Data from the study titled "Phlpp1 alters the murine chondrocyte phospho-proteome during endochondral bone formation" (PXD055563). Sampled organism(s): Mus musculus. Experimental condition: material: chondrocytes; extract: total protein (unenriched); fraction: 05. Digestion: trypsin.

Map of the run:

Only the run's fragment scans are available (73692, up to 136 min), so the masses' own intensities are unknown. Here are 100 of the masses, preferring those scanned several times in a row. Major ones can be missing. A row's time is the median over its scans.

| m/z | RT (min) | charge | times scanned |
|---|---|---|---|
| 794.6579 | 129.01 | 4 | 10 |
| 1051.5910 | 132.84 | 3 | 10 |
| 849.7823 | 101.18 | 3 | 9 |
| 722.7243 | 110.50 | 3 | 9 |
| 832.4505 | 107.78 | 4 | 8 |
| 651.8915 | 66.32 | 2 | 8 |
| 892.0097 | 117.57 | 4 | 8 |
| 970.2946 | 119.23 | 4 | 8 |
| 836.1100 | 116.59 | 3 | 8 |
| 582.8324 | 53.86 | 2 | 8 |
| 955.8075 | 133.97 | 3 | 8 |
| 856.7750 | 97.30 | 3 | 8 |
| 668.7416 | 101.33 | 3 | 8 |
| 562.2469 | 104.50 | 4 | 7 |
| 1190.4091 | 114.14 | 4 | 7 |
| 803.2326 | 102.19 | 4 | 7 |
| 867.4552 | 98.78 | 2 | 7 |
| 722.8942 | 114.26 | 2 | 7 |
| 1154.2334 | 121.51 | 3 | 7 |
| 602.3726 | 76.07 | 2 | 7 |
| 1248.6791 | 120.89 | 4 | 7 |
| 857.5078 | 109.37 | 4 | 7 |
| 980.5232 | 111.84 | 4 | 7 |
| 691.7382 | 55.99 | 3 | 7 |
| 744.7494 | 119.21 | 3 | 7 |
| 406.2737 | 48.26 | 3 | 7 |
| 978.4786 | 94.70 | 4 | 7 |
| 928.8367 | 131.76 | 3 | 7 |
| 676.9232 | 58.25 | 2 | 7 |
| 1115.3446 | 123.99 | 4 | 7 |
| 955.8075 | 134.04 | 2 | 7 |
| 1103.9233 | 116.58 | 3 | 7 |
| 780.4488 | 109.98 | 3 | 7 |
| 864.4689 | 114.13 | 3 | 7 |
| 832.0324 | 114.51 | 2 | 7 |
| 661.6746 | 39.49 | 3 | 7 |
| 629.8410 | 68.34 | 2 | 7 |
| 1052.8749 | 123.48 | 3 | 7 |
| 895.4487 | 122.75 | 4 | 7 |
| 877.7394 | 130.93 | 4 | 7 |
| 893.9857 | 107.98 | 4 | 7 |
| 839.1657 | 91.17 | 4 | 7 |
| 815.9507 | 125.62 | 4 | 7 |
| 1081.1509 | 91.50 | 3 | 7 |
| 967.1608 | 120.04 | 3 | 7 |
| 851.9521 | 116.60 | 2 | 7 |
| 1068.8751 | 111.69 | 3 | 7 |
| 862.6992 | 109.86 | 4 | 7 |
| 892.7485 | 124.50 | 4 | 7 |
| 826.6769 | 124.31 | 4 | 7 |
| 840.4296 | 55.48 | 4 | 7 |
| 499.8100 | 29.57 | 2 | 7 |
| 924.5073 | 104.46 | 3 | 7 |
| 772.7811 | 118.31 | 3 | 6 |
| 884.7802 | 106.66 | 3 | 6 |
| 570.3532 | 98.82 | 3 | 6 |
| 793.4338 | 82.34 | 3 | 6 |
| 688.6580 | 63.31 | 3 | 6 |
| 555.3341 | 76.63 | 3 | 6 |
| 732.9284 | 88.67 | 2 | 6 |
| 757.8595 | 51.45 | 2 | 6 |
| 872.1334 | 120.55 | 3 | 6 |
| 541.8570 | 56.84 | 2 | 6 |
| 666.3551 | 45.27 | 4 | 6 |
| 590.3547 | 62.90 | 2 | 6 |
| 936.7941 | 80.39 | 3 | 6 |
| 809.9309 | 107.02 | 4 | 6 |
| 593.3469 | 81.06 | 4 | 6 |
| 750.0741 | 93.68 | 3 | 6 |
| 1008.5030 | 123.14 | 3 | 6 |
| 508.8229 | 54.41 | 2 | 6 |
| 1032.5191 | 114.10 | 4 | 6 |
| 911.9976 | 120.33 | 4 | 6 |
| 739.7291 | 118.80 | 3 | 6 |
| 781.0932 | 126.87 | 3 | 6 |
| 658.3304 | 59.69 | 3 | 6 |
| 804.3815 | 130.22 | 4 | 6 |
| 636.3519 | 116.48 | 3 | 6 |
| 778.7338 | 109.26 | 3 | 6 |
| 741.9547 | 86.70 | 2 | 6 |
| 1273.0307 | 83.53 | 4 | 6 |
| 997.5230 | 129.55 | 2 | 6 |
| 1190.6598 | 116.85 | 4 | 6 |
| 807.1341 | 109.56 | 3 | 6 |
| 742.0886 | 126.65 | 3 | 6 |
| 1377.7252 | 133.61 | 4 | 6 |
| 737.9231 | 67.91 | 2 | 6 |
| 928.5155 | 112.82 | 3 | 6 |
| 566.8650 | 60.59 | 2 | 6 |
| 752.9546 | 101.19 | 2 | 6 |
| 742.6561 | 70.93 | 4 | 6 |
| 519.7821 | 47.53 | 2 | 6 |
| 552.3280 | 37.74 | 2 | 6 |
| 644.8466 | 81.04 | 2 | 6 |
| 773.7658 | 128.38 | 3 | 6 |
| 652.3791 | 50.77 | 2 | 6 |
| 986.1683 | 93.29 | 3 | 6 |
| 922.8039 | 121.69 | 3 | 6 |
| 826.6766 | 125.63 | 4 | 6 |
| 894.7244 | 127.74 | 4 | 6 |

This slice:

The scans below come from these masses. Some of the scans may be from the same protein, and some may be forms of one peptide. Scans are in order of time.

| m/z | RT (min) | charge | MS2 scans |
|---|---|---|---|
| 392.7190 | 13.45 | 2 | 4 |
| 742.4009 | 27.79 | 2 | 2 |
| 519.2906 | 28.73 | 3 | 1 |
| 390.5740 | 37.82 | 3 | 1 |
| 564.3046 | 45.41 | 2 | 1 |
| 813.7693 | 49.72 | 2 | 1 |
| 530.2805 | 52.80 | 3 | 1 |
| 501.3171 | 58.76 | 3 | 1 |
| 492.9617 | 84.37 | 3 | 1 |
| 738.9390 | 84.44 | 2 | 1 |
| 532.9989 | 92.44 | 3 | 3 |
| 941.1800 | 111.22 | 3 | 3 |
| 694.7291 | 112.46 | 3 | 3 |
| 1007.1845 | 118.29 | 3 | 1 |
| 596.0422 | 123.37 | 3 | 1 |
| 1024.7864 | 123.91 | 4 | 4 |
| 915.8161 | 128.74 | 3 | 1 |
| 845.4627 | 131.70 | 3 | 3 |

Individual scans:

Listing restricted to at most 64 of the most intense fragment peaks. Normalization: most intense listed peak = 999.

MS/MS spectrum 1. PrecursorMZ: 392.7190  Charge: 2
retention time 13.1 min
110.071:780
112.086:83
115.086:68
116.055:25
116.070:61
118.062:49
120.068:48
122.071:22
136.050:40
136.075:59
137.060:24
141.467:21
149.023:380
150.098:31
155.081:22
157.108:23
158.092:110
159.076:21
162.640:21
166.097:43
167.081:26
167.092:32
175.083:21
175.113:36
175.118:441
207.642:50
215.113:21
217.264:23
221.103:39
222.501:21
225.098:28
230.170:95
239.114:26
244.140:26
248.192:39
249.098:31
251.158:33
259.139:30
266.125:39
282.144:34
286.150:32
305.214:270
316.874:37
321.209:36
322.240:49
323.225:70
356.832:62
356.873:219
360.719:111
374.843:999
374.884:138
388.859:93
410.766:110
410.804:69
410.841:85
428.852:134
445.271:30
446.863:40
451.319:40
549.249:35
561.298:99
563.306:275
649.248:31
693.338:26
Proposed peptides: none found

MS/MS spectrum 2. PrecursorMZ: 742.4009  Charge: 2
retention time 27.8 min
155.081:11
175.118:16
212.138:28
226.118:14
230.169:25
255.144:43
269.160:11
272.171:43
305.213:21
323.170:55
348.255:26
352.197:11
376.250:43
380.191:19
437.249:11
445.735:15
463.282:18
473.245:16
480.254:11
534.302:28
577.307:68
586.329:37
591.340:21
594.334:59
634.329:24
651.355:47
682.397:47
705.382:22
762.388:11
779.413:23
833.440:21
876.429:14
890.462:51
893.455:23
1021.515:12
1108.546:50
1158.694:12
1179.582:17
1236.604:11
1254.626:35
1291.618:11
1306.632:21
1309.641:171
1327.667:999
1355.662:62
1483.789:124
Proposed peptides:
1) [+304.2071]-ASQNQGPPQPR (99%)
Peaks accounted for:
155.081:11 [?]
175.118:16 [y1]
212.138:28 [?]
226.118:14 [?]
230.169:25 [?]
255.144:43 [y2-NH3]
269.160:11 [?]
272.171:43 [y2]
305.213:21 [tag ion]
323.170:55 [int. PPQ]
348.255:26 [a1]
352.197:11 [?]
376.250:43 [b1]
380.191:19 [int. QGPP]
437.249:11 [?]
445.735:15 [?]
463.282:18 [b2]
473.245:16 [?]
480.254:11 [y4-NH3]
534.302:28 [?]
577.307:68 [y5-NH3]
586.329:37 [?]
591.340:21 [b3]
594.334:59 [y5]
634.329:24 [y6-NH3]
651.355:47 [y6]
682.397:47 [?]
705.382:22 [b4]
762.388:11 [y7-NH3]
779.413:23 [y7]
833.440:21 [b5]
876.429:14 [y8-NH3]
890.462:51 [b6]
893.455:23 [y8]
1021.515:12 [y9]
1108.546:50 [y10]
1158.694:12 [?]
1179.582:17 [?]
1236.604:11 [?]
1254.626:35 [?]
1291.618:11 [?]
1306.632:21 [?]
1309.641:171 [?]
1327.667:999 [?]
1355.662:62 [?]
1483.789:124 [precursor]

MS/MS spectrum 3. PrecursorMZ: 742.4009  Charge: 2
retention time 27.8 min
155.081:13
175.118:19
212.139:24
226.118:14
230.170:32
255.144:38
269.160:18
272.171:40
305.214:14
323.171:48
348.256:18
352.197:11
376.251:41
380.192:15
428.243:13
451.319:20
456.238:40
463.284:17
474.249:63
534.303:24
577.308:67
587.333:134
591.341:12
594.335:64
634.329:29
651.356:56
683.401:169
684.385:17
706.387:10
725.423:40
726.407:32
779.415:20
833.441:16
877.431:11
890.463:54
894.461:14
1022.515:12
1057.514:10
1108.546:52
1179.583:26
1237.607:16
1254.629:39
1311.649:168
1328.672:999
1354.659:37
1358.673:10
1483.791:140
The same precursor as scan 2 and at about the same time. Recurring here: that scan's b5, b6, y1, y2, y5, y6, y7 and y10.
Proposed peptides:
1) [+304.2071]-ASQNQGPPQPR (99%)
Peaks accounted for:
155.081:13 [?]
175.118:19 [y1]
212.139:24 [?]
226.118:14 [?]
230.170:32 [?]
255.144:38 [y2-NH3]
269.160:18 [?]
272.171:40 [y2]
305.214:14 [tag ion]
323.171:48 [?]
348.256:18 [a1]
352.197:11 [?]
376.251:41 [b1]
380.192:15 [?]
428.243:13 [?]
451.319:20 [?]
456.238:40 [?]
463.284:17 [b2]
474.249:63 [?]
534.303:24 [?]
577.308:67 [y5-NH3]
587.333:134 [?]
591.341:12 [b3]
594.335:64 [y5]
634.329:29 [y6-NH3]
651.356:56 [y6]
683.401:169 [?]
684.385:17 [?]
706.387:10 [?]
725.423:40 [?]
726.407:32 [?]
779.415:20 [y7]
833.441:16 [b5]
877.431:11 [?]
890.463:54 [b6]
894.461:14 [?]
1022.515:12 [?]
1057.514:10 [?]
1108.546:52 [y10]
1179.583:26 [?]
1237.607:16 [?]
1254.629:39 [?]
1311.649:168 [?]
1328.672:999 [?]
1354.659:37 [?]
1358.673:10 [?]
1483.791:140 [precursor]

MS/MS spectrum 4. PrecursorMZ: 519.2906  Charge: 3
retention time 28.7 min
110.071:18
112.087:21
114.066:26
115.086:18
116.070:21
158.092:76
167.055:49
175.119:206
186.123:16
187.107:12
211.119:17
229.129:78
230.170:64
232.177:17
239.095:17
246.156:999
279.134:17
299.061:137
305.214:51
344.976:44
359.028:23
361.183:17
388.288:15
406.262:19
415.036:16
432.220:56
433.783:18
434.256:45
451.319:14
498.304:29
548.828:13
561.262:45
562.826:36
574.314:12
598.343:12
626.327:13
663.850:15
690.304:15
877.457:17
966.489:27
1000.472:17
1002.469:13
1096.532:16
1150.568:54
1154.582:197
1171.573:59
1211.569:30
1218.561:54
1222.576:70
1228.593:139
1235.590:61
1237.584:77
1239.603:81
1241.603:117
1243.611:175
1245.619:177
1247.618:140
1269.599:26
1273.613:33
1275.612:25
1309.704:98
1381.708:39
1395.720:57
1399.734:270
Proposed peptides:
1) [+304.2071]-EK[+304.2071]EEADAR (99%)
Peaks accounted for:
110.071:18 [?]
112.087:21 [imm(R-NH3)]
114.066:26 [?]
115.086:18 [?]
116.070:21 [?]
158.092:76 [y1-NH3]
167.055:49 [?]
175.119:206 [y1]
186.123:16 [?]
187.107:12 [?]
211.119:17 [?]
229.129:78 [y2-NH3]
230.170:64 [?]
232.177:17 [?]
239.095:17 [?]
246.156:999 [y2]
279.134:17 [?]
299.061:137 [?]
305.214:51 [tag ion]
344.976:44 [?]
359.028:23 [?]
361.183:17 [y3]
388.288:15 [?]
406.262:19 [a1]
415.036:16 [?]
432.220:56 [y4]
433.783:18 [b2^2]
434.256:45 [b1]
451.319:14 [?]
498.304:29 [b3^2]
548.828:13 [?]
561.262:45 [y5]
562.826:36 [b4^2]
574.314:12 [?]
598.343:12 [b5^2]
626.327:13 [?]
663.850:15 [?]
690.304:15 [y6]
877.457:17 [?]
966.489:27 [?]
1000.472:17 [?]
1002.469:13 [?]
1096.532:16 [?]
1150.568:54 [?]
1154.582:197 [?]
1171.573:59 [?]
1211.569:30 [?]
1218.561:54 [?]
1222.576:70 [?]
1228.593:139 [?]
1235.590:61 [?]
1237.584:77 [?]
1239.603:81 [?]
1241.603:117 [?]
1243.611:175 [?]
1245.619:177 [?]
1247.618:140 [?]
1269.599:26 [?]
1273.613:33 [?]
1275.612:25 [?]
1309.704:98 [?]
1381.708:39 [?]
1395.720:57 [?]
1399.734:270 [?]

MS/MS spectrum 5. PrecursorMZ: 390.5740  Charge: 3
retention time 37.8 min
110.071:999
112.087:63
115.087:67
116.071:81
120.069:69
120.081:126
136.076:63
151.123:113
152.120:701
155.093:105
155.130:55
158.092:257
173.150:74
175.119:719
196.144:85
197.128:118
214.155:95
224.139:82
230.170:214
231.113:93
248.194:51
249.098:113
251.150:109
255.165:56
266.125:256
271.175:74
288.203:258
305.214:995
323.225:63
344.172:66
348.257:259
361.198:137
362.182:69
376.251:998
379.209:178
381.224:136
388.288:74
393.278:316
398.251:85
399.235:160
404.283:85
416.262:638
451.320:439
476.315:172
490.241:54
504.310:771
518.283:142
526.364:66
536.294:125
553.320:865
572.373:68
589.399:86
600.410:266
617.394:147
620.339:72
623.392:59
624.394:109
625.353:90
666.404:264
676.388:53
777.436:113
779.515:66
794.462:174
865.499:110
Proposed peptides:
1) [+304.2071]-AQLHQLR (99%)
Peaks accounted for:
110.071:999 [imm(H)]
112.087:63 [imm(R-NH3)]
115.087:67 [?]
116.071:81 [?]
120.069:69 [?]
120.081:126 [?]
136.076:63 [?]
151.123:113 [?]
152.120:701 [?]
155.093:105 [?]
155.130:55 [?]
158.092:257 [y1-NH3]
173.150:74 [?]
175.119:719 [y1]
196.144:85 [?]
197.128:118 [?]
214.155:95 [?]
224.139:82 [?]
230.170:214 [?]
231.113:93 [?]
248.194:51 [?]
249.098:113 [?]
251.150:109 [int. LH]
255.165:56 [?]
266.125:256 [int. HQ]
271.175:74 [y2-NH3]
288.203:258 [y2]
305.214:995 [tag ion]
323.225:63 [?]
344.172:66 [?]
348.257:259 [a1]
361.198:137 [?]
362.182:69 [?]
376.251:998 [b1]
379.209:178 [int. QLH]
381.224:136 [?]
388.288:74 [?]
393.278:316 [?]
398.251:85 [y3-H2O]
399.235:160 [y3-NH3]
404.283:85 [?]
416.262:638 [y3]
451.320:439 [?]
476.315:172 [a2]
490.241:54 [?]
504.310:771 [b2]
518.283:142 [?]
526.364:66 [?]
536.294:125 [y4-NH3]
553.320:865 [y4]
572.373:68 [?]
589.399:86 [a3]
600.410:266 [?]
617.394:147 [b3]
620.339:72 [?]
623.392:59 [?]
624.394:109 [?]
625.353:90 [?]
666.404:264 [y5]
676.388:53 [?]
777.436:113 [y6-NH3]
779.515:66 [?]
794.462:174 [y6]
865.499:110 [?]

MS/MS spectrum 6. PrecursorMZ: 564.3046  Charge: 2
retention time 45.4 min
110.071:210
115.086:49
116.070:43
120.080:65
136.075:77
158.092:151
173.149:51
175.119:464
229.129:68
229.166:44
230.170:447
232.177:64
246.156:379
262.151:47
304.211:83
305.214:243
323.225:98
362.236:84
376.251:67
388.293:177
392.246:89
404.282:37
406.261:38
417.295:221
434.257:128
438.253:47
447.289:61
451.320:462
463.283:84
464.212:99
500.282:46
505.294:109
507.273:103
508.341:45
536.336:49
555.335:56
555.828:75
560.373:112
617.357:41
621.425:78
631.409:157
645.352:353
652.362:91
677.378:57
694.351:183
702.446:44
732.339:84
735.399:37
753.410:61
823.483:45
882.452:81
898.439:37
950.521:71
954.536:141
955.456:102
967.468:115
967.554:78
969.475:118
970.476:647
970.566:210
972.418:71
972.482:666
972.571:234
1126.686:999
Proposed peptides:
1) [+304.2071]-EAFTEAR (99%)
Peaks accounted for:
110.071:210 [?]
115.086:49 [?]
116.070:43 [?]
120.080:65 [imm(F)]
136.075:77 [?]
158.092:151 [y1-NH3]
173.149:51 [?]
175.119:464 [y1]
229.129:68 [y2-NH3]
229.166:44 [?]
230.170:447 [?]
232.177:64 [?]
246.156:379 [y2]
262.151:47 [?]
304.211:83 [?]
305.214:243 [tag ion]
323.225:98 [?]
362.236:84 [?]
376.251:67 [?]
388.293:177 [?]
392.246:89 [?]
404.282:37 [?]
406.261:38 [a1]
417.295:221 [?]
434.257:128 [b1]
438.253:47 [?]
447.289:61 [?]
451.320:462 [?]
463.283:84 [?]
464.212:99 [?]
500.282:46 [?]
505.294:109 [b2]
507.273:103 [?]
508.341:45 [?]
536.336:49 [?]
555.335:56 [?]
555.828:75 [?]
560.373:112 [?]
617.357:41 [?]
621.425:78 [?]
631.409:157 [?]
645.352:353 [?]
652.362:91 [b3]
677.378:57 [?]
694.351:183 [y6]
702.446:44 [?]
732.339:84 [?]
735.399:37 [b4-H2O]
753.410:61 [b4]
823.483:45 [?]
882.452:81 [b5]
898.439:37 [?]
950.521:71 [?]
954.536:141 [?]
955.456:102 [?]
967.468:115 [?]
967.554:78 [?]
969.475:118 [?]
970.476:647 [?]
970.566:210 [?]
972.418:71 [?]
972.482:666 [?]
972.571:234 [?]
1126.686:999 [?]

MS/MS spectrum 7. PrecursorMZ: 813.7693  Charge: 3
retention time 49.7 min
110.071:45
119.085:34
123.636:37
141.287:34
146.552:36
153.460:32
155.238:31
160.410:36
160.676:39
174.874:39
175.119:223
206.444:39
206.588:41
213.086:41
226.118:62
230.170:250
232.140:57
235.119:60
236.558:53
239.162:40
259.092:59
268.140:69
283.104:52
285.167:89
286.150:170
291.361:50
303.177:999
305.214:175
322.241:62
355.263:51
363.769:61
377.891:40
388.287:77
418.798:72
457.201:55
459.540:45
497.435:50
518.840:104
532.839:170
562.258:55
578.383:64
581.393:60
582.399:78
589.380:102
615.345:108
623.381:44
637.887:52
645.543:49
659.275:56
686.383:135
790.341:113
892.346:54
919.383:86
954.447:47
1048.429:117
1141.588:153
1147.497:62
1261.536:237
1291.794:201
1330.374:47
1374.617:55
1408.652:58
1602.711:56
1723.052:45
Proposed peptides:
1) [+304.2071]-K[+304.2071]VNNLNVEENNSGDQR as its M+1 isotope (99%)
Peaks accounted for:
110.071:45 [?]
119.085:34 [?]
123.636:37 [?]
141.287:34 [?]
146.552:36 [?]
153.460:32 [?]
155.238:31 [?]
160.410:36 [?]
160.676:39 [?]
174.874:39 [?]
175.119:223 [y1]
206.444:39 [?]
206.588:41 [?]
213.086:41 [?]
226.118:62 [?]
230.170:250 [?]
232.140:57 [?]
235.119:60 [?]
236.558:53 [?]
239.162:40 [?]
259.092:59 [int. EE]
268.140:69 [?]
283.104:52 [?]
285.167:89 [y2-H2O]
286.150:170 [y2-NH3]
291.361:50 [?]
303.177:999 [y2]
305.214:175 [tag ion]
322.241:62 [?]
355.263:51 [?]
363.769:61 [?]
377.891:40 [?]
388.287:77 [?]
418.798:72 [b2^2]
457.201:55 [?]
459.540:45 [?]
497.435:50 [?]
518.840:104 [?]
532.839:170 [b4^2]
562.258:55 [y5]
578.383:64 [?]
581.393:60 [?]
582.399:78 [?]
589.380:102 [b5^2]
615.345:108 [?]
623.381:44 [?]
637.887:52 [b6-NH3^2]
645.543:49 [?]
659.275:56 [y6-NH3]
686.383:135 [?]
790.341:113 [y7]
892.346:54 [?]
919.383:86 [y8]
954.447:47 [?]
1048.429:117 [y9]
1141.588:153 [?]
1147.497:62 [y10]
1261.536:237 [y11]
1291.794:201 [b6]
1330.374:47 [?]
1374.617:55 [y12]
1408.652:58 [?]
1602.711:56 [y14]
1723.052:45 [?]

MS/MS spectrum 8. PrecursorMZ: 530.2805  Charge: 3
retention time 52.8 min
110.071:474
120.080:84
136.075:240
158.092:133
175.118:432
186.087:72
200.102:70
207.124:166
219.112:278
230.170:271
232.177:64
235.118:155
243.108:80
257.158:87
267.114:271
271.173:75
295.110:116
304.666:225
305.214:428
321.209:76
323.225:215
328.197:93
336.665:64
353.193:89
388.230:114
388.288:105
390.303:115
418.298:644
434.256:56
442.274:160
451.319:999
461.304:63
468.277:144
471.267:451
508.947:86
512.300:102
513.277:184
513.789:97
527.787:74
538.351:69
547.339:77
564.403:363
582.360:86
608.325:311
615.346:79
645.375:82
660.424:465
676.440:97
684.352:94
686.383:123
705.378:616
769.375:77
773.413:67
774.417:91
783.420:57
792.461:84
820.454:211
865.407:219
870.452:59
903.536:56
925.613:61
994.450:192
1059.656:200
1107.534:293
Proposed peptides:
1) [+304.2071]-LLEC[+57.0215]PHM[+15.9949]NVR (99%)
Peaks accounted for:
110.071:474 [imm(H)]
120.080:84 [?]
136.075:240 [?]
158.092:133 [y1-NH3]
175.118:432 [y1]
186.087:72 [?]
200.102:70 [?]
207.124:166 [?]
219.112:278 [?]
230.170:271 [?]
232.177:64 [?]
235.118:155 [?]
243.108:80 [?]
257.158:87 [y2-NH3]
267.114:271 [?]
271.173:75 [?]
295.110:116 [?]
304.666:225 [y5-CH4SO^2]
305.214:428 [tag ion]
321.209:76 [?]
323.225:215 [?]
328.197:93 [?]
336.665:64 [y5^2]
353.193:89 [?]
388.230:114 [y3]
388.288:105 [?]
390.303:115 [a1]
418.298:644 [b1]
434.256:56 [?]
442.274:160 [?]
451.319:999 [?]
461.304:63 [?]
468.277:144 [?]
471.267:451 [y4-CH4SO]
508.947:86 [precursor-CH4SO^3]
512.300:102 [?]
513.277:184 [?]
513.789:97 [?]
527.787:74 [b6^2]
538.351:69 [?]
547.339:77 [?]
564.403:363 [?]
582.360:86 [?]
608.325:311 [y5-CH4SO]
615.346:79 [?]
645.375:82 [?]
660.424:465 [b3]
676.440:97 [?]
684.352:94 [?]
686.383:123 [?]
705.378:616 [y6-CH4SO]
769.375:77 [y6]
773.413:67 [?]
774.417:91 [?]
783.420:57 [?]
792.461:84 [a4]
820.454:211 [b4]
865.407:219 [y7-CH4SO]
870.452:59 [?]
903.536:56 [?]
925.613:61 [?]
994.450:192 [y8-CH4SO]
1059.656:200 [?]
1107.534:293 [y9-CH4SO]

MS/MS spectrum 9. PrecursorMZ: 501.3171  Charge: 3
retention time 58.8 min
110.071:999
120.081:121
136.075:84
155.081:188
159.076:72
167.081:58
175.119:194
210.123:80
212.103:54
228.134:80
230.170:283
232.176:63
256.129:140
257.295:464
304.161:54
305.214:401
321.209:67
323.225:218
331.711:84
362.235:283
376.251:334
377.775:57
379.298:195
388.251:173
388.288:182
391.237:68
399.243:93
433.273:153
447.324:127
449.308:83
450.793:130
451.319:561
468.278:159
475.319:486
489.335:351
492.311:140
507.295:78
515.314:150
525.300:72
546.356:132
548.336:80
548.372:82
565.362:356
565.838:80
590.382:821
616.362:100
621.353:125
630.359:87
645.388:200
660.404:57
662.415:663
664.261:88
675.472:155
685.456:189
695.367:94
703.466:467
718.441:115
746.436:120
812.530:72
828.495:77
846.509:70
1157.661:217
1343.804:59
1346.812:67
Proposed peptides:
1) [+304.2071]-AITLHPNK[+304.2071] (99%)
Peaks accounted for:
110.071:999 [imm(H)]
120.081:121 [?]
136.075:84 [?]
155.081:188 [?]
159.076:72 [?]
167.081:58 [?]
175.119:194 [?]
210.123:80 [?]
212.103:54 [int. PN]
228.134:80 [?]
230.170:283 [?]
232.176:63 [?]
256.129:140 [?]
257.295:464 [?]
304.161:54 [?]
305.214:401 [tag ion]
321.209:67 [?]
323.225:218 [?]
331.711:84 [y3^2]
362.235:283 [?]
376.251:334 [b1]
377.775:57 [?]
379.298:195 [?]
388.251:173 [?]
388.288:182 [?]
391.237:68 [?]
399.243:93 [?]
433.273:153 [?]
447.324:127 [?]
449.308:83 [?]
450.793:130 [?]
451.319:561 [y1]
468.278:159 [?]
475.319:486 [?]
489.335:351 [b2]
492.311:140 [?]
507.295:78 [?]
515.314:150 [?]
525.300:72 [?]
546.356:132 [?]
548.336:80 [y2-NH3]
548.372:82 [?]
565.362:356 [y2]
565.838:80 [?]
590.382:821 [b3]
616.362:100 [?]
621.353:125 [?]
630.359:87 [?]
645.388:200 [y3-NH3]
660.404:57 [?]
662.415:663 [y3]
664.261:88 [?]
675.472:155 [a4]
685.456:189 [b4-H2O]
695.367:94 [?]
703.466:467 [b4]
718.441:115 [?]
746.436:120 [?]
812.530:72 [?]
828.495:77 [?]
846.509:70 [?]
1157.661:217 [?]
1343.804:59 [?]
1346.812:67 [?]

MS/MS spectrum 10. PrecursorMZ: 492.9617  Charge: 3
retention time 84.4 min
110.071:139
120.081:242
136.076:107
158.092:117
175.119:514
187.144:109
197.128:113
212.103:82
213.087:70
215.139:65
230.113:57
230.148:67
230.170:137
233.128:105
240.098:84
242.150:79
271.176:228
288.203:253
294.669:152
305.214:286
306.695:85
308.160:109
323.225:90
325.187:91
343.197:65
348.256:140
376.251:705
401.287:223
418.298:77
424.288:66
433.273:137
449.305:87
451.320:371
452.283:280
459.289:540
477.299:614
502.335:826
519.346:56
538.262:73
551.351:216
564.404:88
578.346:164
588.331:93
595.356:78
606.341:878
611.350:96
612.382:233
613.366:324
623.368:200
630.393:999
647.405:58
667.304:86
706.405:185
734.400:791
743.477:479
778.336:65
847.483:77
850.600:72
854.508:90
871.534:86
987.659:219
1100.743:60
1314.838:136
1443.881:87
Proposed peptides:
1) [+304.2071]-ATEQLQTILR (99%)
Peaks accounted for:
110.071:139 [?]
120.081:242 [?]
136.076:107 [?]
158.092:117 [y1-NH3]
175.119:514 [y1]
187.144:109 [int. TI-CO]
197.128:113 [int. TI-H2O]
212.103:82 [int. QT-H2O]
213.087:70 [?]
215.139:65 [int. TI]
230.113:57 [int. QT]
230.148:67 [?]
230.170:137 [?]
233.128:105 [?]
240.098:84 [?]
242.150:79 [int. QL]
271.176:228 [y2-NH3]
288.203:253 [y2]
294.669:152 [?]
305.214:286 [tag ion]
306.695:85 [y5-H2O^2]
308.160:109 [?]
323.225:90 [?]
325.187:91 [int. LQT-H2O]
343.197:65 [int. LQT]
348.256:140 [a1]
376.251:705 [b1]
401.287:223 [y3]
418.298:77 [?]
424.288:66 [?]
433.273:137 [?]
449.305:87 [a2]
451.320:371 [?]
452.283:280 [?]
459.289:540 [b2-H2O]
477.299:614 [b2]
502.335:826 [y4]
519.346:56 [?]
538.262:73 [?]
551.351:216 [?]
564.404:88 [?]
578.346:164 [a3]
588.331:93 [b3-H2O]
595.356:78 [?]
606.341:878 [b3]
611.350:96 [?]
612.382:233 [y5-H2O]
613.366:324 [y5-NH3]
623.368:200 [?]
630.393:999 [y5]
647.405:58 [?]
667.304:86 [?]
706.405:185 [a4]
734.400:791 [b4]
743.477:479 [y6]
778.336:65 [?]
847.483:77 [b5]
850.600:72 [?]
854.508:90 [y7-NH3]
871.534:86 [y7]
987.659:219 [?]
1100.743:60 [?]
1314.838:136 [?]
1443.881:87 [?]

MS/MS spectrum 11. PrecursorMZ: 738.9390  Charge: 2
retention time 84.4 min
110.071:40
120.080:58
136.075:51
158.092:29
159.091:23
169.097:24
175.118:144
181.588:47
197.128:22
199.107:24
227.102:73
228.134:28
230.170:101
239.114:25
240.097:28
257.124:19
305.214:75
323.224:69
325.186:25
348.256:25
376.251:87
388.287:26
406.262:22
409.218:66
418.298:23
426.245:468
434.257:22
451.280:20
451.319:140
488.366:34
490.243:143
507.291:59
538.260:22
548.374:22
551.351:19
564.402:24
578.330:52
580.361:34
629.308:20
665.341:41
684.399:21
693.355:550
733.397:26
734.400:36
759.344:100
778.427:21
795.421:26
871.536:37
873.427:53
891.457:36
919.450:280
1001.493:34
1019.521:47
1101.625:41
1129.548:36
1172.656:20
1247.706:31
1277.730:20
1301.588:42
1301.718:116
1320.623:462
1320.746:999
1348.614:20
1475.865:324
The same neutral mass as scan 10, at another charge and at about the same time. The peaks in common include that scan's b1, b4, y1 and y7.
Proposed peptides:
1) [+304.2071]-ATEQLQTILR (90%)
Peaks accounted for:
110.071:40 [?]
120.080:58 [?]
136.075:51 [?]
158.092:29 [y1-NH3]
159.091:23 [?]
169.097:24 [?]
175.118:144 [y1]
181.588:47 [?]
197.128:22 [?]
199.107:24 [?]
227.102:73 [?]
228.134:28 [?]
230.170:101 [?]
239.114:25 [?]
240.097:28 [?]
257.124:19 [?]
305.214:75 [tag ion]
323.224:69 [?]
325.186:25 [?]
348.256:25 [a1]
376.251:87 [b1]
388.287:26 [?]
406.262:22 [?]
409.218:66 [?]
418.298:23 [?]
426.245:468 [?]
434.257:22 [?]
451.280:20 [?]
451.319:140 [?]
488.366:34 [?]
490.243:143 [?]
507.291:59 [?]
538.260:22 [?]
548.374:22 [?]
551.351:19 [?]
564.402:24 [?]
578.330:52 [?]
580.361:34 [?]
629.308:20 [?]
665.341:41 [?]
684.399:21 [?]
693.355:550 [?]
733.397:26 [?]
734.400:36 [b4]
759.344:100 [?]
778.427:21 [?]
795.421:26 [?]
871.536:37 [y7]
873.427:53 [?]
891.457:36 [?]
919.450:280 [?]
1001.493:34 [?]
1019.521:47 [?]
1101.625:41 [y9]
1129.548:36 [?]
1172.656:20 [b8-NH3]
1247.706:31 [?]
1277.730:20 [?]
1301.588:42 [?]
1301.718:116 [?]
1320.623:462 [?]
1320.746:999 [?]
1348.614:20 [?]
1475.865:324 [?]
Likely also present: [+304.2071]-AMADPEVQQIMSDPAM[+15.9949]R/3 at m/z 737.36, with y4 (490.243), b2 (507.291), b3 (578.330), b4 (693.355), b6 (919.450)

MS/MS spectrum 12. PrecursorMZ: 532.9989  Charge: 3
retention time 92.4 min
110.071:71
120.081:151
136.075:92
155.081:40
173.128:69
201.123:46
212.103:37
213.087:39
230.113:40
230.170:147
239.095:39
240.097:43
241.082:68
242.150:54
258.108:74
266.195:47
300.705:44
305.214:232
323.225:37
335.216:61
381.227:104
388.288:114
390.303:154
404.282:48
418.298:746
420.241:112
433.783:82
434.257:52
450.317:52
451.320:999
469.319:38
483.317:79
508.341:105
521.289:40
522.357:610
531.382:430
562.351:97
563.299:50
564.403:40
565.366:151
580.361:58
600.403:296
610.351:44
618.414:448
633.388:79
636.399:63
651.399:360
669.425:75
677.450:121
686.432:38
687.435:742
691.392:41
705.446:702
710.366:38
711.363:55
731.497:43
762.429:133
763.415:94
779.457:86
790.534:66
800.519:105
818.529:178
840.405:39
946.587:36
Proposed peptides:
1) [+304.2071]-ILSSLQEAK[+304.2071] (99%)
Peaks accounted for:
110.071:71 [?]
120.081:151 [?]
136.075:92 [?]
155.081:40 [?]
173.128:69 [int. LS-CO]
201.123:46 [int. LS]
212.103:37 [?]
213.087:39 [?]
230.113:40 [int. QE-CO]
230.170:147 [?]
239.095:39 [?]
240.097:43 [int. QE-H2O]
241.082:68 [?]
242.150:54 [int. LQ]
258.108:74 [int. QE]
266.195:47 [?]
300.705:44 [?]
305.214:232 [tag ion]
323.225:37 [?]
335.216:61 [?]
381.227:104 [y4-H2O^2]
388.288:114 [?]
390.303:154 [a1]
404.282:48 [?]
418.298:746 [b1]
420.241:112 [?]
433.783:82 [?]
434.257:52 [?]
450.317:52 [?]
451.320:999 [y1]
469.319:38 [?]
483.317:79 [?]
508.341:105 [?]
521.289:40 [?]
522.357:610 [y2]
531.382:430 [b2]
562.351:97 [?]
563.299:50 [?]
564.403:40 [?]
565.366:151 [?]
580.361:58 [?]
600.403:296 [b3-H2O]
610.351:44 [?]
618.414:448 [b3]
633.388:79 [y3-H2O]
636.399:63 [?]
651.399:360 [y3]
669.425:75 [?]
677.450:121 [a4]
686.432:38 [?]
687.435:742 [b4-H2O]
691.392:41 [?]
705.446:702 [b4]
710.366:38 [?]
711.363:55 [?]
731.497:43 [?]
762.429:133 [y4-NH3]
763.415:94 [?]
779.457:86 [y4]
790.534:66 [a5]
800.519:105 [b5-H2O]
818.529:178 [b5]
840.405:39 [?]
946.587:36 [b6]

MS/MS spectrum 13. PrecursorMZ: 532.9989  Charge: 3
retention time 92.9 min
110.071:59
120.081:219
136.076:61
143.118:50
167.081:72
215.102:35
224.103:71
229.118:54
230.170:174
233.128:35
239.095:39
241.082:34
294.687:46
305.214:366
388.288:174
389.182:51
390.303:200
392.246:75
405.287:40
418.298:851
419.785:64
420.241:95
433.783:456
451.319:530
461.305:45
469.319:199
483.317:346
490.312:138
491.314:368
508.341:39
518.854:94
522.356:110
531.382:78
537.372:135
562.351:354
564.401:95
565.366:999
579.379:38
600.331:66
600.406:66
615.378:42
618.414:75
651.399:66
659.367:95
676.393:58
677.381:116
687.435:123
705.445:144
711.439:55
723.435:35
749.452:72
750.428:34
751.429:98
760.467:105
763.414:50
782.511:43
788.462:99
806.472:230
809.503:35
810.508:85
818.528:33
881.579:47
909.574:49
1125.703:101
The same precursor as scan 12 and at about the same time. Shared peaks include that scan's b1, b2, b3, b4, b5, y1, y2 and y3.
Proposed peptides:
1) [+304.2071]-ILSSLQEAK[+304.2071] (99%)
Peaks accounted for:
110.071:59 [?]
120.081:219 [?]
136.076:61 [?]
143.118:50 [?]
167.081:72 [?]
215.102:35 [?]
224.103:71 [?]
229.118:54 [?]
230.170:174 [?]
233.128:35 [?]
239.095:39 [?]
241.082:34 [?]
294.687:46 [?]
305.214:366 [tag ion]
388.288:174 [?]
389.182:51 [?]
390.303:200 [a1]
392.246:75 [?]
405.287:40 [?]
418.298:851 [b1]
419.785:64 [?]
420.241:95 [?]
433.783:456 [?]
451.319:530 [y1]
461.305:45 [?]
469.319:199 [?]
483.317:346 [?]
490.312:138 [?]
491.314:368 [?]
508.341:39 [?]
518.854:94 [?]
522.356:110 [y2]
531.382:78 [b2]
537.372:135 [?]
562.351:354 [?]
564.401:95 [?]
565.366:999 [?]
579.379:38 [?]
600.331:66 [?]
600.406:66 [b3-H2O]
615.378:42 [?]
618.414:75 [b3]
651.399:66 [y3]
659.367:95 [?]
676.393:58 [?]
677.381:116 [?]
687.435:123 [b4-H2O]
705.445:144 [b4]
711.439:55 [?]
723.435:35 [?]
749.452:72 [?]
750.428:34 [?]
751.429:98 [?]
760.467:105 [?]
763.414:50 [?]
782.511:43 [?]
788.462:99 [?]
806.472:230 [?]
809.503:35 [?]
810.508:85 [?]
818.528:33 [b5]
881.579:47 [?]
909.574:49 [?]
1125.703:101 [?]

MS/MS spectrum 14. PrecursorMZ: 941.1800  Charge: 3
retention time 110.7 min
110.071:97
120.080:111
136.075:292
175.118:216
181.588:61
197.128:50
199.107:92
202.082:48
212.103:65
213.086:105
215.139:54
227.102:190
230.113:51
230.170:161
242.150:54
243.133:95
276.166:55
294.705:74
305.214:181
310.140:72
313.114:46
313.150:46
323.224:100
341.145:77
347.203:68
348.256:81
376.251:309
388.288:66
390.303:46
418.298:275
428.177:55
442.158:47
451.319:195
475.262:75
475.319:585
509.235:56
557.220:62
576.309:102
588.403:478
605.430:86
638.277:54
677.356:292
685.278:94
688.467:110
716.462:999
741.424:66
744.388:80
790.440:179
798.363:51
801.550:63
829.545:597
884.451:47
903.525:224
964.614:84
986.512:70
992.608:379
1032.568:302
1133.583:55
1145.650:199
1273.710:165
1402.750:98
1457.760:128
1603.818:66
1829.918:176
Proposed peptides:
1) [+304.2071]-AVLQLYPENSEQLELITTQATR (99%)
Peaks accounted for:
110.071:97 [?]
120.080:111 [?]
136.075:292 [imm(Y)]
175.118:216 [y1]
181.588:61 [?]
197.128:50 [int. IT-H2O]
199.107:92 [int. PE-CO]
202.082:48 [int. NS]
212.103:65 [int. TQ-H2O]
213.086:105 [?]
215.139:54 [int. IT]
227.102:190 [int. PE]
230.113:51 [int. TQ]
230.170:161 [?]
242.150:54 [int. LQ]
243.133:95 [int. LE]
276.166:55 [y2]
294.705:74 [?]
305.214:181 [tag ion]
310.140:72 [?]
313.114:46 [?]
313.150:46 [?]
323.224:100 [?]
341.145:77 [int. PEN]
347.203:68 [y3]
348.256:81 [a1]
376.251:309 [b1]
388.288:66 [?]
390.303:46 [?]
418.298:275 [?]
428.177:55 [int. PENS]
442.158:47 [?]
451.319:195 [?]
475.262:75 [y4]
475.319:585 [b2]
509.235:56 [?]
557.220:62 [int. PENSE]
576.309:102 [y5]
588.403:478 [b3]
605.430:86 [?]
638.277:54 [?]
677.356:292 [y6]
685.278:94 [int. PENSEQ]
688.467:110 [a4]
716.462:999 [b4]
741.424:66 [?]
744.388:80 [?]
790.440:179 [y7]
798.363:51 [?]
801.550:63 [a5]
829.545:597 [b5]
884.451:47 [?]
903.525:224 [y8]
964.614:84 [a6]
986.512:70 [?]
992.608:379 [b6]
1032.568:302 [y9]
1133.583:55 [?]
1145.650:199 [y10]
1273.710:165 [y11]
1402.750:98 [y12]
1457.760:128 [?]
1603.818:66 [y14]
1829.918:176 [y16]

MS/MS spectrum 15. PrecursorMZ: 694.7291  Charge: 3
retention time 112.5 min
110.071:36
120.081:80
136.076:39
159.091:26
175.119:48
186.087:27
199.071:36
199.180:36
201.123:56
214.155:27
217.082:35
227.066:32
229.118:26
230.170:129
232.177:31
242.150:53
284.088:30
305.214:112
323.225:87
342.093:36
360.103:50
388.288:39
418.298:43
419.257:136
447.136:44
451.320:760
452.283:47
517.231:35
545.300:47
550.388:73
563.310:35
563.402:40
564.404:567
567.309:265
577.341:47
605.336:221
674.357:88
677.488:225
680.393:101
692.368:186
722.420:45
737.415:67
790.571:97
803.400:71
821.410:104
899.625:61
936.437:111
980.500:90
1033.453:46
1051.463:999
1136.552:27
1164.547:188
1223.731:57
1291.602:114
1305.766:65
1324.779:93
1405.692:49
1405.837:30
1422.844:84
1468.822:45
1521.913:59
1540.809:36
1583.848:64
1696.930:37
Proposed peptides:
1) [+304.2071]-NWSEDDLQLLIK[+304.2071] (99%)
Peaks accounted for:
110.071:36 [?]
120.081:80 [?]
136.076:39 [?]
159.091:26 [imm(W)]
175.119:48 [?]
186.087:27 [?]
199.071:36 [int. SE-H2O]
199.180:36 [?]
201.123:56 [int. DL-CO]
214.155:27 [int. LQ-CO]
217.082:35 [int. SE]
227.066:32 [?]
229.118:26 [int. DL]
230.170:129 [?]
232.177:31 [?]
242.150:53 [int. LQ]
284.088:30 [?]
305.214:112 [tag ion]
323.225:87 [?]
342.093:36 [int. EDD-H2O]
360.103:50 [int. EDD]
388.288:39 [?]
418.298:43 [?]
419.257:136 [b1]
447.136:44 [int. SEDD]
451.320:760 [y1]
452.283:47 [?]
517.231:35 [?]
545.300:47 [?]
550.388:73 [?]
563.310:35 [?]
563.402:40 [?]
564.404:567 [y2]
567.309:265 [?]
577.341:47 [a2]
605.336:221 [b2]
674.357:88 [b3-H2O]
677.488:225 [y3]
680.393:101 [?]
692.368:186 [b3]
722.420:45 [?]
737.415:67 [?]
790.571:97 [y4]
803.400:71 [b4-H2O]
821.410:104 [b4]
899.625:61 [?]
936.437:111 [b5]
980.500:90 [?]
1033.453:46 [b6-H2O]
1051.463:999 [b6]
1136.552:27 [a7]
1164.547:188 [b7]
1223.731:57 [?]
1291.602:114 [?]
1305.766:65 [?]
1324.779:93 [?]
1405.692:49 [b9]
1405.837:30 [?]
1422.844:84 [?]
1468.822:45 [?]
1521.913:59 [?]
1540.809:36 [?]
1583.848:64 [?]
1696.930:37 [?]

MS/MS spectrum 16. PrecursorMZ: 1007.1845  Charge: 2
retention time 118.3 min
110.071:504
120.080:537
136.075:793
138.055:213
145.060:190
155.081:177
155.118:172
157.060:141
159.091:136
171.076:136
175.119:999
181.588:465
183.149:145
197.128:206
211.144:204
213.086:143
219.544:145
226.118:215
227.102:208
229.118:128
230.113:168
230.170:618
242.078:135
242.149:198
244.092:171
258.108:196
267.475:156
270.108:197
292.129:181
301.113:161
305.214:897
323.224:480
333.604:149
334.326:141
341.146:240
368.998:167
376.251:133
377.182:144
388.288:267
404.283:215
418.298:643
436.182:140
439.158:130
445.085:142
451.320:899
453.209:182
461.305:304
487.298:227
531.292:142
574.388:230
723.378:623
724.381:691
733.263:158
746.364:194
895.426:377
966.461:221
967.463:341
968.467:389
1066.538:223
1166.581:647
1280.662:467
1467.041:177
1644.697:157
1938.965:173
Proposed peptides: no confident match

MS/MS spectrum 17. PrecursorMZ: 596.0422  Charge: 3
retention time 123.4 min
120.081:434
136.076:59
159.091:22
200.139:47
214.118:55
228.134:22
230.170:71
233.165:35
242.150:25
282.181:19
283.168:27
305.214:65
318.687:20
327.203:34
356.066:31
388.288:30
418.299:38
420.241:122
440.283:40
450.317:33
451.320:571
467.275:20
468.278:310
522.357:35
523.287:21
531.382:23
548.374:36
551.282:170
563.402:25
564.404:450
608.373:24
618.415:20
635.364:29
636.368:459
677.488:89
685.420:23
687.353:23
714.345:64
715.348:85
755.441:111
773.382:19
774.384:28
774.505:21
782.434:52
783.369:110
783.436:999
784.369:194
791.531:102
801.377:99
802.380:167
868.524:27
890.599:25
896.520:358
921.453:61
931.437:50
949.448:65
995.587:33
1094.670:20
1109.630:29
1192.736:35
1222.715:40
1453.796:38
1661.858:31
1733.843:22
Proposed peptides:
1) [+304.2071]-YPAFIVNLIK[+304.2071] (99%)
Peaks accounted for:
120.081:434 [imm(F)]
136.076:59 [imm(Y)]
159.091:22 [?]
200.139:47 [int. NL-CO]
214.118:55 [int. VN]
228.134:22 [int. NL]
230.170:71 [?]
233.165:35 [?]
242.150:25 [?]
282.181:19 [?]
283.168:27 [?]
305.214:65 [tag ion]
318.687:20 [?]
327.203:34 [int. IVN]
356.066:31 [?]
388.288:30 [?]
418.299:38 [?]
420.241:122 [?]
440.283:40 [a1]
450.317:33 [?]
451.320:571 [y1]
467.275:20 [?]
468.278:310 [b1]
522.357:35 [?]
523.287:21 [?]
531.382:23 [?]
548.374:36 [?]
551.282:170 [?]
563.402:25 [?]
564.404:450 [y2]
608.373:24 [a3]
618.415:20 [?]
635.364:29 [?]
636.368:459 [b3]
677.488:89 [y3]
685.420:23 [?]
687.353:23 [?]
714.345:64 [?]
715.348:85 [?]
755.441:111 [a4]
773.382:19 [?]
774.384:28 [?]
774.505:21 [y4-NH3]
782.434:52 [?]
783.369:110 [?]
783.436:999 [b4]
784.369:194 [?]
791.531:102 [y4]
801.377:99 [?]
802.380:167 [?]
868.524:27 [a5]
890.599:25 [y5]
896.520:358 [b5]
921.453:61 [?]
931.437:50 [?]
949.448:65 [?]
995.587:33 [b6]
1094.670:20 [?]
1109.630:29 [b7]
1192.736:35 [?]
1222.715:40 [b8]
1453.796:38 [?]
1661.858:31 [?]
1733.843:22 [?]

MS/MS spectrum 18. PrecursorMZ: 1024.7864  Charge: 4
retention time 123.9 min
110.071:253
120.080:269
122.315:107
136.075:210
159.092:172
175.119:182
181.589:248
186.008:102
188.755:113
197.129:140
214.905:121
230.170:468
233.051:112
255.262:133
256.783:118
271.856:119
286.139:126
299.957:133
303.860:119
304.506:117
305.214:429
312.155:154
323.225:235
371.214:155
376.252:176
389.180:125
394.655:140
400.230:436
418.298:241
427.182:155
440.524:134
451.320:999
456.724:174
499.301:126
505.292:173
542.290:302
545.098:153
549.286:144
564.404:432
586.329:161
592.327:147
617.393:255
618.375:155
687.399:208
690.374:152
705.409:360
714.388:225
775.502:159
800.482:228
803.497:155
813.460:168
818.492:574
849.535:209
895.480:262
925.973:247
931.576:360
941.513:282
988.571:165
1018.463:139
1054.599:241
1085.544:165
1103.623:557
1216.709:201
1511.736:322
Proposed peptides:
1) [+304.2071]-EALSIIGDINTTTVSTPMPPPVDDSWLQVQSVPAGR (90%)
Peaks accounted for:
110.071:253 [?]
120.080:269 [?]
122.315:107 [?]
136.075:210 [?]
159.092:172 [imm(W)]
175.119:182 [y1]
181.589:248 [?]
186.008:102 [?]
188.755:113 [?]
197.129:140 [?]
214.905:121 [?]
230.170:468 [?]
233.051:112 [?]
255.262:133 [?]
256.783:118 [?]
271.856:119 [?]
286.139:126 [int. IGD]
299.957:133 [?]
303.860:119 [?]
304.506:117 [?]
305.214:429 [tag ion]
312.155:154 [int. PVD]
323.225:235 [?]
371.214:155 [?]
376.252:176 [?]
389.180:125 [?]
394.655:140 [?]
400.230:436 [y4]
418.298:241 [?]
427.182:155 [int. PVDD]
440.524:134 [?]
451.320:999 [?]
456.724:174 [?]
499.301:126 [y5]
505.292:173 [b2]
542.290:302 [?]
545.098:153 [?]
549.286:144 [?]
564.404:432 [?]
586.329:161 [y6]
592.327:147 [?]
617.393:255 [?]
618.375:155 [b3]
687.399:208 [b4-H2O]
690.374:152 [?]
705.409:360 [b4]
714.388:225 [y7]
775.502:159 [?]
800.482:228 [b5-H2O]
803.497:155 [?]
813.460:168 [y8]
818.492:574 [b5]
849.535:209 [?]
895.480:262 [?]
925.973:247 [y17^2]
931.576:360 [b6]
941.513:282 [y9]
988.571:165 [?]
1018.463:139 [?]
1054.599:241 [y10]
1085.544:165 [?]
1103.623:557 [b8]
1216.709:201 [b9]
1511.736:322 [?]

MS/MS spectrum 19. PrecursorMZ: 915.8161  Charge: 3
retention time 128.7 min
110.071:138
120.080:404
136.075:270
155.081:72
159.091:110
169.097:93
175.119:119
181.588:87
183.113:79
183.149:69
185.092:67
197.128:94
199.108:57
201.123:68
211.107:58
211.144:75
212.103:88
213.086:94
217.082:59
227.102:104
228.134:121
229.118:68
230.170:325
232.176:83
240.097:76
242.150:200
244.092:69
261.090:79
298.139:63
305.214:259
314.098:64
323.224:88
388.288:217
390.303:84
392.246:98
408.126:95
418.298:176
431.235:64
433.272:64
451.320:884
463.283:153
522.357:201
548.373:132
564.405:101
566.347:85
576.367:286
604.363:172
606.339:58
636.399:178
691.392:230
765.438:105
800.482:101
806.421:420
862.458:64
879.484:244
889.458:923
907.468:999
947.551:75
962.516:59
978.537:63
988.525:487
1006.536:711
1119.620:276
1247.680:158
Proposed peptides:
1) [+304.2071]-SALDDTVLQVM[+15.9949]EMINENAK[+304.2071] (50%)
2) [+304.2071]-SALDDTVLQVMEM[+15.9949]INENAK[+304.2071] (45%)
Peaks accounted for under the best match:
110.071:138 [?]
120.080:404 [?]
136.075:270 [?]
155.081:72 [?]
159.091:110 [?]
169.097:93 [?]
175.119:119 [?]
181.588:87 [?]
183.113:79 [int. TV-H2O]
183.149:69 [?]
185.092:67 [?]
197.128:94 [?]
199.108:57 [?]
201.123:68 [int. TV]
211.107:58 [?]
211.144:75 [?]
212.103:88 [?]
213.086:94 [?]
217.082:59 [int. DT]
227.102:104 [?]
228.134:121 [int. QV]
229.118:68 [int. LD]
230.170:325 [?]
232.176:83 [?]
240.097:76 [?]
242.150:200 [int. LQ]
244.092:69 [int. NE]
261.090:79 [int. EM]
298.139:63 [?]
305.214:259 [tag ion]
314.098:64 [?]
323.224:88 [?]
388.288:217 [?]
390.303:84 [?]
392.246:98 [b1]
408.126:95 [int. M[+15.9949]EM]
418.298:176 [?]
431.235:64 [?]
433.272:64 [?]
451.320:884 [y1]
463.283:153 [b2]
522.357:201 [y2]
548.373:132 [a3]
564.405:101 [?]
566.347:85 [?]
576.367:286 [b3]
604.363:172 [?]
606.339:58 [?]
636.399:178 [y3]
691.392:230 [b4]
765.438:105 [y4]
800.482:101 [?]
806.421:420 [b5]
862.458:64 [y5-NH3]
879.484:244 [y5]
889.458:923 [b6-H2O]
907.468:999 [b6]
947.551:75 [?]
962.516:59 [?]
978.537:63 [a7]
988.525:487 [b7-H2O]
1006.536:711 [b7]
1119.620:276 [b8]
1247.680:158 [b9]

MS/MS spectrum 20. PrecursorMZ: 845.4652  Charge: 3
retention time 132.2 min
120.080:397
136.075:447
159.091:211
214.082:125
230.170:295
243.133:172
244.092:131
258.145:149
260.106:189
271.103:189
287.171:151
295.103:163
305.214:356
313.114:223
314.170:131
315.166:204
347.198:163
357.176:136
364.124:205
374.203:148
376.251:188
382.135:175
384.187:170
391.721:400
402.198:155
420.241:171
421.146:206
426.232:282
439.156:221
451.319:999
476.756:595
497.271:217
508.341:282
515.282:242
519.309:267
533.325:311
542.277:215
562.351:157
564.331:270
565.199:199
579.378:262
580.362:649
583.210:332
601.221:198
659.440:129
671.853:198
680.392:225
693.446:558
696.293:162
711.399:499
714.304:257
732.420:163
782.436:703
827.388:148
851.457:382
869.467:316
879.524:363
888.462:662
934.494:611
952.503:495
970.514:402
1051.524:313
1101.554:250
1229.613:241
Proposed peptides:
1) [+304.2071]-ASTFASTMQLAELWLEK[+304.2071] (99%)
Peaks accounted for:
120.080:397 [imm(F)]
136.075:447 [?]
159.091:211 [imm(W)]
214.082:125 [?]
230.170:295 [?]
243.133:172 [?]
244.092:131 [?]
258.145:149 [?]
260.106:189 [?]
271.103:189 [?]
287.171:151 [?]
295.103:163 [?]
305.214:356 [tag ion]
313.114:223 [?]
314.170:131 [int. LAE]
315.166:204 [?]
347.198:163 [?]
357.176:136 [?]
364.124:205 [?]
374.203:148 [?]
376.251:188 [b1]
382.135:175 [?]
384.187:170 [?]
391.721:400 [?]
402.198:155 [?]
420.241:171 [?]
421.146:206 [?]
426.232:282 [?]
439.156:221 [?]
451.319:999 [y1]
476.756:595 [?]
497.271:217 [?]
508.341:282 [?]
515.282:242 [?]
519.309:267 [?]
533.325:311 [?]
542.277:215 [?]
562.351:157 [y2-H2O]
564.331:270 [b3]
565.199:199 [?]
579.378:262 [?]
580.362:649 [y2]
583.210:332 [?]
601.221:198 [?]
659.440:129 [?]
671.853:198 [?]
680.392:225 [?]
693.446:558 [y3]
696.293:162 [?]
711.399:499 [b4]
714.304:257 [?]
732.420:163 [?]
782.436:703 [b5]
827.388:148 [?]
851.457:382 [b6-H2O]
869.467:316 [b6]
879.524:363 [y4]
888.462:662 [?]
934.494:611 [?]
952.503:495 [b7-H2O]
970.514:402 [b7]
1051.524:313 [?]
1101.554:250 [b8]
1229.613:241 [b9]

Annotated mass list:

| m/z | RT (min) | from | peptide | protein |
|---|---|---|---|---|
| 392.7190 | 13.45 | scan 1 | no label | - |
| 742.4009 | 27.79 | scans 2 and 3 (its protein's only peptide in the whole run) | [+304.2071]-ASQNQGPPQPR | Maged1 (rests on one peptide) |
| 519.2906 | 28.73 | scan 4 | [+304.2071]-EK[+304.2071]EEADAR | Dnajc2 |
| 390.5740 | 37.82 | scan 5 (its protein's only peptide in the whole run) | [+304.2071]-AQLHQLR | Tcirg1 (rests on one peptide) |
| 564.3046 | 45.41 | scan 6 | [+304.2071]-EAFTEAR | Itga1 |
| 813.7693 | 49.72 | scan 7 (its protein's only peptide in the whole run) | [+304.2071]-K[+304.2071]VNNLNVEENNSGDQR as its M+1 isotope | Maged1 (rests on one peptide) |
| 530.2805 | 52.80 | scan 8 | [+304.2071]-LLEC[+57.0215]PHM[+15.9949]NVR | Ipo4 |
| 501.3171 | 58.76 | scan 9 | [+304.2071]-AITLHPNK[+304.2071] | Chsy3 (or a close relative) |
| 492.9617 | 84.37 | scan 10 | [+304.2071]-ATEQLQTILR | Ipo4 |
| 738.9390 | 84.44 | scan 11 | [+304.2071]-ATEQLQTILR | Ipo4 |
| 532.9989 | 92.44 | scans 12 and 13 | [+304.2071]-ILSSLQEAK[+304.2071] | Chsy3 |
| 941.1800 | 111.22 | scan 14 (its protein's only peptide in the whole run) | [+304.2071]-AVLQLYPENSEQLELITTQATR | Bud23 (rests on one peptide) |
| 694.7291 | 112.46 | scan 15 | [+304.2071]-NWSEDDLQLLIK[+304.2071] | Dnajc2 |
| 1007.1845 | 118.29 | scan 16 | no label | - |
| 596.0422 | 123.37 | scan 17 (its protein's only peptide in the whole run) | [+304.2071]-YPAFIVNLIK[+304.2071] | Mrpl20 (rests on one peptide) |
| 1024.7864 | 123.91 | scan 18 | [+304.2071]-EALSIIGDINTTTVSTPMPPPVDDSWLQVQSVPAGR | Dnm1 |
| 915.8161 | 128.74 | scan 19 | [+304.2071]-SALDDTVLQVM[+15.9949]EMINENAK[+304.2071] (site uncertain) | Chsy3 |
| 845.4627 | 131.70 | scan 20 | [+304.2071]-ASTFASTMQLAELWLEK[+304.2071] | Chsy3 |

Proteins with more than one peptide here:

- Scans 2, 3 and 7: 2 peptides of Melanoma-associated antigen D1 (Maged1, Q9QYH6). These scans cover residues 246-261 and 453-463 of its 775 residues.
- Scans 4 and 15: 2 peptides of DnaJ homolog subfamily C member 2 (Dnajc2, P54103). These scans cover residues 425-432 and 453-464 of its 621 residues.
- Scans 8, 10 and 11: 2 peptides of Importin-4 (Ipo4, Q8VI75). These scans cover residues 24-33 and 706-715 of its 1082 residues.
- Scans 9, 12, 13, 19 and 20: 4 peptides of Chondroitin sulfate synthase 3 (Chsy3, Q5DTK1). These scans cover residues 392-399, 495-513, 605-613 and 857-873 of its 884 residues. 1 of the peptides could also come from a close relative.